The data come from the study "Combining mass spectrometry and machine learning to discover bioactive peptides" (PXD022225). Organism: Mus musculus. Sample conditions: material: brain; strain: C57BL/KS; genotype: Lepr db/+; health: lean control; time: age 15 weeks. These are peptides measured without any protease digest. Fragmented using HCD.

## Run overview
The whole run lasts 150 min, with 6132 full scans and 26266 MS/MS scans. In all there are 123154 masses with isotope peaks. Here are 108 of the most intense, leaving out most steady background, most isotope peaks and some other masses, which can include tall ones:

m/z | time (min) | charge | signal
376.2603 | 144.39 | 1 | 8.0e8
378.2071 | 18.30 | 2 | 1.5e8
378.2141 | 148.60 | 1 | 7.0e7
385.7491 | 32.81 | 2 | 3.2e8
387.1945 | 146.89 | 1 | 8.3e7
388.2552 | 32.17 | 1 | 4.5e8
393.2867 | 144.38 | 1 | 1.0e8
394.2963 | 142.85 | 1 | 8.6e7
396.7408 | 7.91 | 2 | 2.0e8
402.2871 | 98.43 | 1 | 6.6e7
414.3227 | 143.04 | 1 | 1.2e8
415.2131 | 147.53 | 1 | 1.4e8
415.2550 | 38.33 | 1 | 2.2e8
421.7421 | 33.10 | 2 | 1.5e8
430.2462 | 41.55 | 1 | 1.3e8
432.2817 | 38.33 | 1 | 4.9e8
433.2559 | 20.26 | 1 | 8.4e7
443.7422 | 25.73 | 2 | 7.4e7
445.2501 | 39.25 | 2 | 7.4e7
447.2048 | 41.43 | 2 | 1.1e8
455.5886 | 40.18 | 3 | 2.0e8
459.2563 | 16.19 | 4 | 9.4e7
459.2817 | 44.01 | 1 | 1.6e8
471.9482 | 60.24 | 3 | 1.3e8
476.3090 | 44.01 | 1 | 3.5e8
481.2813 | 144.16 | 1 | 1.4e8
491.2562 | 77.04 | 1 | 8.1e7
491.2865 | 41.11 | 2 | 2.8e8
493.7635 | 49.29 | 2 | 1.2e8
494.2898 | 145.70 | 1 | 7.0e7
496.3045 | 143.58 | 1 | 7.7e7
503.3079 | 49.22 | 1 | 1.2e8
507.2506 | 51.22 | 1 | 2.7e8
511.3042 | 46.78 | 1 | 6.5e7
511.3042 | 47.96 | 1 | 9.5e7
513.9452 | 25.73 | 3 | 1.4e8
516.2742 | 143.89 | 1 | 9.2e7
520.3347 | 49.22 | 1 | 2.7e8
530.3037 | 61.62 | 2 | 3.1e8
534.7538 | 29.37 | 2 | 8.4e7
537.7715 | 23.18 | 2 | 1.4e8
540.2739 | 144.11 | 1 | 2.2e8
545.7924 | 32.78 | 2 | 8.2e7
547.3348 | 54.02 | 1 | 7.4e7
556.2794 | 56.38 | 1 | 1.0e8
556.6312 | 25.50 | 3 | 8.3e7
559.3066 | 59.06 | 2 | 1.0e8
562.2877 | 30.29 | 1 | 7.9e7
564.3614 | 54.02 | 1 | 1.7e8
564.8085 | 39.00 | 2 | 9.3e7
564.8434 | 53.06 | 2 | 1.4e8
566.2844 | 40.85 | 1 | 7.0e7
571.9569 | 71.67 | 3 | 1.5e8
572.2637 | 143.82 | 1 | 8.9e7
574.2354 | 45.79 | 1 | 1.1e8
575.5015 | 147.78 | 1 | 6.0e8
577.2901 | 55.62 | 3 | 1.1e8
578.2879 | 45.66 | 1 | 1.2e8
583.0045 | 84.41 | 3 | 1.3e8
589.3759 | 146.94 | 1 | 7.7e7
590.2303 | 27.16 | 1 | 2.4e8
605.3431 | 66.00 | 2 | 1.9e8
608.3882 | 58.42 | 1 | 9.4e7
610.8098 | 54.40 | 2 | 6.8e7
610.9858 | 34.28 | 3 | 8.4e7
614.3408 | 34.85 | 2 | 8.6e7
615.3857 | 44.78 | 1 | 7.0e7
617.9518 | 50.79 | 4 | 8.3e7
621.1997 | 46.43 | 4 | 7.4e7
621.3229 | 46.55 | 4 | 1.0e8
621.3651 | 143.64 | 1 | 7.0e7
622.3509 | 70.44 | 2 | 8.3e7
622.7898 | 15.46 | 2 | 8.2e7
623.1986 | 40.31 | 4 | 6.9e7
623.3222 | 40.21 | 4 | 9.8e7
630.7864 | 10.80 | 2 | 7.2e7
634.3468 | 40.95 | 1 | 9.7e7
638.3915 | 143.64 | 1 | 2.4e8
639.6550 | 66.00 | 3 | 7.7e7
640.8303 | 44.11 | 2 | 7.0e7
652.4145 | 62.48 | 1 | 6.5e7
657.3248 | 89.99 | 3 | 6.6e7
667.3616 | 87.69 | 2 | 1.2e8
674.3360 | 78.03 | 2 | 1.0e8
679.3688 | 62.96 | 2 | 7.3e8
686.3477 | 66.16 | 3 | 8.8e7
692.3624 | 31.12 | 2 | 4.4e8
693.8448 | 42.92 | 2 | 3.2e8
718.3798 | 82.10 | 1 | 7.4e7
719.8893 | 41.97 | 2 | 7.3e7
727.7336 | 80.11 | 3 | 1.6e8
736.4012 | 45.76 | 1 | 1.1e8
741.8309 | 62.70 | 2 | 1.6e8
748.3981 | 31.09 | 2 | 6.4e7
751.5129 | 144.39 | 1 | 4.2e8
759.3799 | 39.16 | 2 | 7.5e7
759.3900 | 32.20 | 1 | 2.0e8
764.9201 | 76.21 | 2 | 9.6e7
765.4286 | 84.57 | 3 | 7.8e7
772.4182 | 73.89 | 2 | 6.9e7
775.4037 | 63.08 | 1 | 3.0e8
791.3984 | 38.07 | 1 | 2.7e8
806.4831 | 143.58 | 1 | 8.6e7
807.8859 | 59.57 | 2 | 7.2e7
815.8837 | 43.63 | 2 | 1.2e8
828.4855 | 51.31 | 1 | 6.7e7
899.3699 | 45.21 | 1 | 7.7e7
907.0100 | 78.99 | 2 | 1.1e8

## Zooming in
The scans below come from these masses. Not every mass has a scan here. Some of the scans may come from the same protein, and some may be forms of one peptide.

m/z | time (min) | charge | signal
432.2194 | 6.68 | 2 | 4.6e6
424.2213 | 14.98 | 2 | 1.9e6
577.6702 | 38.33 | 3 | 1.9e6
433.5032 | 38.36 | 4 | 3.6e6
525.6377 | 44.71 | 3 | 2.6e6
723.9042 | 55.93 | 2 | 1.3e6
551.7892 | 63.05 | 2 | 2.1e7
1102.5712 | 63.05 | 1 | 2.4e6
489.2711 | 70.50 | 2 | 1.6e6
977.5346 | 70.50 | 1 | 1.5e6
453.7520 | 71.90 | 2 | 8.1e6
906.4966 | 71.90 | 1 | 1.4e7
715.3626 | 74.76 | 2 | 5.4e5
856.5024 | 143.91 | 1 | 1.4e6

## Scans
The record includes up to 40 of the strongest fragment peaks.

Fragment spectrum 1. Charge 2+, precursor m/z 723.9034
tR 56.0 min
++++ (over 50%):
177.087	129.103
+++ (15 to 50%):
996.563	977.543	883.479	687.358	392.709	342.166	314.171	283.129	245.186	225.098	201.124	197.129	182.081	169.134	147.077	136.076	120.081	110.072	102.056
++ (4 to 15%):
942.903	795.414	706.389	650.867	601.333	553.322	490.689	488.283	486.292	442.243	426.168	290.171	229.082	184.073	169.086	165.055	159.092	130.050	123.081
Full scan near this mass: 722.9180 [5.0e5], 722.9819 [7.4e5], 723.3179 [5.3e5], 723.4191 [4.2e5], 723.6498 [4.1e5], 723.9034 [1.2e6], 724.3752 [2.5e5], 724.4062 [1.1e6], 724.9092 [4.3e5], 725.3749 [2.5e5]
What each peak is: 147.08 [y1 +Q], 488.28 [y4 +KNV], 706.39 [y6 +FA], 977.54 [y9 +TGI], 553.32 [y10^2 +K], 229.08 [b2 +(ac)-AD], 342.17 [b3 +I], 601.33 [b11^2], 650.87 [b12^2 +V], 130.05 [y1-NH3], 314.17 [a3], 120.08 [F immonium]
Best match: (ac)-ADIKTGIFAKNVQ
Chance of being right: 0.99

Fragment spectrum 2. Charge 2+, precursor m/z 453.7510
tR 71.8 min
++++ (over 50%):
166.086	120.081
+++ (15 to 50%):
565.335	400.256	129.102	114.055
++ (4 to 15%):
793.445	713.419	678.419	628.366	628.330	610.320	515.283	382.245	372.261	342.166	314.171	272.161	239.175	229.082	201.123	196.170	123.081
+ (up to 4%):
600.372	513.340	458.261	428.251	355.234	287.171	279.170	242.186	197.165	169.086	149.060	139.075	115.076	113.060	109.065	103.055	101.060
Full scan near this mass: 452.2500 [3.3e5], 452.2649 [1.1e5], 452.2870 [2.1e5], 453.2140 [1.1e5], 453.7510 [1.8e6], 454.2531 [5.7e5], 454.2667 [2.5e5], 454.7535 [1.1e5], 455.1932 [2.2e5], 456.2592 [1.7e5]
Compared with scan 1, the neutral mass is about 540.30 Da lighter. Shared peaks include that scan's b2 and b3. Moved by the same mass: scan 1's y6 to 166.09 (y1 here).
What each peak is: 166.09 [y1 +F], 279.17 [y2 +I], 565.34 [y5 +KTG], 678.42 [y6 +I], 793.45 [y7 +D], 114.06 [b1 +(ac)-A], 229.08 [b2 +D], 342.17 [b3 +I], 628.33 [b6 +KTG], 610.32 [b6-H2O], 314.17 [a3], 242.19 [internal IK], 272.16 [internal TGI], 287.17 [internal KTG], 400.26 [internal IKTG], 458.26 [internal DIKT], 120.08 [F immonium]
Best match: (ac)-ADIKTGIF
Chance of being right: 0.99

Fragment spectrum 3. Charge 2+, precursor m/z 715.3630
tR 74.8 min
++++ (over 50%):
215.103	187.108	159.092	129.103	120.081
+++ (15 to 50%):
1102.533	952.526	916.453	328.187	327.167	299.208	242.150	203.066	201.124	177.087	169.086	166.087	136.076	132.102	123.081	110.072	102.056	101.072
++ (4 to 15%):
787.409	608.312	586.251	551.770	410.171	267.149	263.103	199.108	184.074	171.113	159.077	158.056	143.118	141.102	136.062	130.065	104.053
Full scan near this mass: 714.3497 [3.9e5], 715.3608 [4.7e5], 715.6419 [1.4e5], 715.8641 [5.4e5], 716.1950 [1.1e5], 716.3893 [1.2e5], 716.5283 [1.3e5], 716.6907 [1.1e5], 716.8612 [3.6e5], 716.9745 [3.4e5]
What each peak is: 132.10 [y1 +L], 787.41 [y6], 916.45 [y7 +E], 1102.53 [y8 +W], 551.77 [y8^2], 608.31 [y9^2 +L], 215.10 [b2 +DV], 328.19 [b3 +L], 187.11 [a2], 263.10 [internal DF], 101.07 [Q immonium], 102.06 [E immonium], 110.07 [H immonium], 120.08 [F immonium], 159.09 [W immonium]
Best match: DVLWEDFHQKL
Chance of being right: 0.99

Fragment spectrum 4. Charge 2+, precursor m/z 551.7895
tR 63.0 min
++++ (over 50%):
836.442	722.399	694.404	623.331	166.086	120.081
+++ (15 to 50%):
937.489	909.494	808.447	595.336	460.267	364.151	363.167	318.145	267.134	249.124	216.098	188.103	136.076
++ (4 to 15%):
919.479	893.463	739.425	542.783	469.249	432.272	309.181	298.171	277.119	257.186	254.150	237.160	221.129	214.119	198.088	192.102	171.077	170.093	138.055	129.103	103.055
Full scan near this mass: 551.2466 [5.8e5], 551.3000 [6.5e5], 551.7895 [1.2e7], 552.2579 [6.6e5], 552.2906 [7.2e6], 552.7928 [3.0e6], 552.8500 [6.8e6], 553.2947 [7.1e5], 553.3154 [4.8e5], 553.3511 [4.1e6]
What each peak is: 166.09 [y1 +F], 267.13 [y2 +T], 460.27 [b4], 623.33 [b5 +Y], 722.40 [b6 +V], 836.44 [b7 +N], 937.49 [b8 +T], 469.25 [b8^2], 249.12 [y2-H2O], 363.17 [y3-H2O], 364.15 [y3-NH3], 919.48 [b8-H2O], 432.27 [a4], 595.34 [a5], 694.40 [a6], 808.45 [a7], 909.49 [a8], 542.78 [prec-H2O^2], 188.10 [internal NT-CO], 198.09 [internal NT-H2O], 214.12 [internal VN], 216.10 [internal NT], 120.08 [F immonium], 136.08 [Y immonium]
Best match: RVGFYVNTF
Chance of being right: 0.99

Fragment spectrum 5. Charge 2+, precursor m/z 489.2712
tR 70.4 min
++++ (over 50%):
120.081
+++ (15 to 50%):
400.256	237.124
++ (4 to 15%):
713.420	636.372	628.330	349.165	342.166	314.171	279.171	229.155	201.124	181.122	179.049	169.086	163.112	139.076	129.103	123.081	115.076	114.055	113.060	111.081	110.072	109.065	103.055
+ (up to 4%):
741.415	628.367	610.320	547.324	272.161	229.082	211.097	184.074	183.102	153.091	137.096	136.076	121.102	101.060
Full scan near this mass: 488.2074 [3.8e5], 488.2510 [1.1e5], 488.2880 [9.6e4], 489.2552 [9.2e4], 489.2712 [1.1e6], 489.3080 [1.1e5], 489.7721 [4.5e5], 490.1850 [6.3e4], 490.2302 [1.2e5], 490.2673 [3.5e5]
Relative to scan 2, this peptide measures about 71.04 Da heavier. Shared peaks include scan 2's b1, b2, b3 and b6. Shifted by that mass: scan 2's y1 to 237.12 (y2 here), y5 to 636.37 (y6 here).
What each peak is: 237.12 [y2 +FA], 636.37 [y6], 114.06 [b1 +(ac)-A], 229.08 [b2 +D], 342.17 [b3 +I], 628.33 [b6 +KTG], 741.42 [b7 +I], 610.32 [b6-H2O], 314.17 [a3], 713.42 [a7], 272.16 [internal TGI], 400.26 [internal IKTG], 120.08 [F immonium]
Best match: (ac)-ADIKTGIFA
Chance of being right: 0.99

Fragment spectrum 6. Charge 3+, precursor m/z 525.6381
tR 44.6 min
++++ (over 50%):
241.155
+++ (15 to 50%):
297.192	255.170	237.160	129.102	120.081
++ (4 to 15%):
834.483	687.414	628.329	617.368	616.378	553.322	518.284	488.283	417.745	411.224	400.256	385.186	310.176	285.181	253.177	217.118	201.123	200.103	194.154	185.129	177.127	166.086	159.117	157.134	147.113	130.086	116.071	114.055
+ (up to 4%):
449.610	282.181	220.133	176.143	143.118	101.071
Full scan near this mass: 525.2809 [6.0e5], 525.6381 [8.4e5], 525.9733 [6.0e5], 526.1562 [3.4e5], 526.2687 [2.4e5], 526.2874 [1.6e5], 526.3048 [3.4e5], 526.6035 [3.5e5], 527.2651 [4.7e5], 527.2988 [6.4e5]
Relative to scan 1, this peptide measures about 128.10 Da heavier. Shifted by that mass, divided by the ion's charge: that scan's y4 to 616.38 (y5 here), y6 to 834.48 (y7 here), y10^2 to 617.37 (y11^2 here).
What each peak is: 147.11 [y1 +K], 488.28 [y4 +NVQ], 616.38 [y5 +K], 687.41 [y6 +A], 834.48 [y7 +F], 417.75 [y7^2], 553.32 [y10^2 +TGI], 617.37 [y11^2 +K], 449.61 [y12^3 +I], 114.06 [b1 +(ac)-A], 628.33 [b6], 129.10 [y1-H2O], 130.09 [y1-NH3], 400.26 [internal IKTG], 101.07 [Q immonium], 120.08 [F immonium]
Best match: (ac)-ADIKTGIFAKNVQK
Chance of being right: 0.99

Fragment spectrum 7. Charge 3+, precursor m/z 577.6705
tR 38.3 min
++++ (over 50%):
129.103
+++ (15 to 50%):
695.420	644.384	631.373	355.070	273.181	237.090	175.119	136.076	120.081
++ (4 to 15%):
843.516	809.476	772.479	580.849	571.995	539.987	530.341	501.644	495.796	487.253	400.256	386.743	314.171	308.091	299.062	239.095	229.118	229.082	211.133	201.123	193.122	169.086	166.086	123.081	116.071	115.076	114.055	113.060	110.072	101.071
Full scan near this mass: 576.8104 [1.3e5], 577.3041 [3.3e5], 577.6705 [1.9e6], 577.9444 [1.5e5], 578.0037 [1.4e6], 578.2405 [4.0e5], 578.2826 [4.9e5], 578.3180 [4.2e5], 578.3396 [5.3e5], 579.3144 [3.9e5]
Against scan 6, this peptide measures about 156.10 Da heavier. The peaks in common include that scan's b1. Moved by the same mass, divided by the ion's charge: scan 6's y4 to 644.38 (y5 here), y5 to 772.48 (y6 here), y6 to 843.52 (y7 here), y7^2 to 495.80 (y8^2 here), y10^2 to 631.37 (y11^2 here).
What each peak is: 175.12 [y1 +R], 530.34 [y4 +VQK], 644.38 [y5 +N], 772.48 [y6 +K], 386.74 [y6^2], 843.52 [y7 +A], 495.80 [y8^2 +F], 580.85 [y10^2 +GI], 631.37 [y11^2 +T], 695.42 [y12^2 +K], 501.64 [y13^3 +I], 809.48 [y14^2 +D], 539.99 [y14^3], 114.06 [b1 +(ac)-A], 229.08 [b2 +D], 314.17 [a3], 572.00 [prec-NH3^3], 201.12 [internal DI-CO], 229.12 [internal DI], 400.26 [internal IKTG], 101.07 [Q immonium], 120.08 [F immonium]
Best match: (ac)-ADIKTGIFAKNVQKR
Chance of being right: 0.99

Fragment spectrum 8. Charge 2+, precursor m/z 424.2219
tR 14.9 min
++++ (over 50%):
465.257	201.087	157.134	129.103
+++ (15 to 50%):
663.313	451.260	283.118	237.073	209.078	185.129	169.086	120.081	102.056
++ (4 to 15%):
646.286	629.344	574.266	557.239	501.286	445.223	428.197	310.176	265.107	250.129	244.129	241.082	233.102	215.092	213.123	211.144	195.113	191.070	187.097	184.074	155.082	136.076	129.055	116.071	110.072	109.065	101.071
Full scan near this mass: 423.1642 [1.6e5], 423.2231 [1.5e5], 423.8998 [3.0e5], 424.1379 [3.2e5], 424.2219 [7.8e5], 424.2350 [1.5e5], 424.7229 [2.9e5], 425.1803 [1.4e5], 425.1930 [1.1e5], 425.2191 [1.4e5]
What each peak is: 663.31 [y6], 185.13 [b2 +AI], 501.29 [b5 +KGM], 629.34 [b6 +Q], 201.09 [y2-H2O], 646.29 [y6-NH3], 157.13 [a2], 445.22 [internal KGMQ], 101.07 [Q immonium], 102.06 [E immonium]
Best match: AIKGMQEA
Chance of being right: 0.90

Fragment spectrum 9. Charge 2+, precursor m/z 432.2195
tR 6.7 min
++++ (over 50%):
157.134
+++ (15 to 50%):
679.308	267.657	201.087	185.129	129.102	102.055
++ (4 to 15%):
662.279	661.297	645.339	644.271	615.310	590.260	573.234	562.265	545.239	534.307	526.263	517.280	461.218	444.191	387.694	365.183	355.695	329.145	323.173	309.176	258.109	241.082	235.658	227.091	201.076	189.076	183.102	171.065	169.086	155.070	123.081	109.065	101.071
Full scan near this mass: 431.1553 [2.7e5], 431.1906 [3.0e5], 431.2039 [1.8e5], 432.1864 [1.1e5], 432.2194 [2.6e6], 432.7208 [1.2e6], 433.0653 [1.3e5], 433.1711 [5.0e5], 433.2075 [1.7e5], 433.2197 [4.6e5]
Relative to scan 8, this peptide measures about 16.00 Da heavier. The peaks in common include scan 8's b2. Shifted by that mass: scan 8's b5 to 517.28, b6 to 645.34, y6 to 679.31.
What each peak is: 679.31 [y6], 185.13 [b2 +AI], 517.28 [b5 +KGM(ox)], 645.34 [b6 +Q], 323.17 [b6^2], 387.69 [b7^2 +E], 201.09 [y2-H2O], 329.15 [y3-H2O], 615.31 [y6-CH4SO], 661.30 [y6-H2O], 662.28 [y6-NH3], 157.13 [a2], 258.11 [internal QE], 461.22 [internal KGM(ox)Q], 101.07 [Q immonium], 102.06 [E immonium]
Best match: AIKGM(ox)QEA
Chance of being right: 0.99

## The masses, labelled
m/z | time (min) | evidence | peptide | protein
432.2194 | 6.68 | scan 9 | AIKGM(ox)QEA | Amph
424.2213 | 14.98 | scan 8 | AIKGMQEA | Amph
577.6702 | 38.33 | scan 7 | (ac)-ADIKTGIFAKNVQKR | Amph
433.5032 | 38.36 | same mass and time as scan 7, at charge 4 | (ac)-ADIKTGIFAKNVQKR | Amph
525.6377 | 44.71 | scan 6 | (ac)-ADIKTGIFAKNVQK | Amph
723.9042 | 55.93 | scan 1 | (ac)-ADIKTGIFAKNVQ | Amph
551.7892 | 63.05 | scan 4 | RVGFYVNTF | Amph (or a close relative)
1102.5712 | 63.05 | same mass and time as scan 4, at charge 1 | RVGFYVNTF | Amph (or a close relative)
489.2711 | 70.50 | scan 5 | (ac)-ADIKTGIFA | Amph
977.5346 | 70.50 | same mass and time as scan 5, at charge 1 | (ac)-ADIKTGIFA | Amph
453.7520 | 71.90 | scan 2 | (ac)-ADIKTGIF | Amph
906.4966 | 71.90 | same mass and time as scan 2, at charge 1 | (ac)-ADIKTGIF | Amph
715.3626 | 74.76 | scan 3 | DVLWEDFHQKL | Amph
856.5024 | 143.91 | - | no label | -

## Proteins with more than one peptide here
- Scans 1, 2, 3, 4, 5, 6, 7, 8 and 9: 8 peptides of Amphiphysin (Amph, Q7TQF7). These scans cover residues 2-16, 66-73, 103-113 and 198-206 of its 686 residues. 1 of the peptides could also come from a close relative.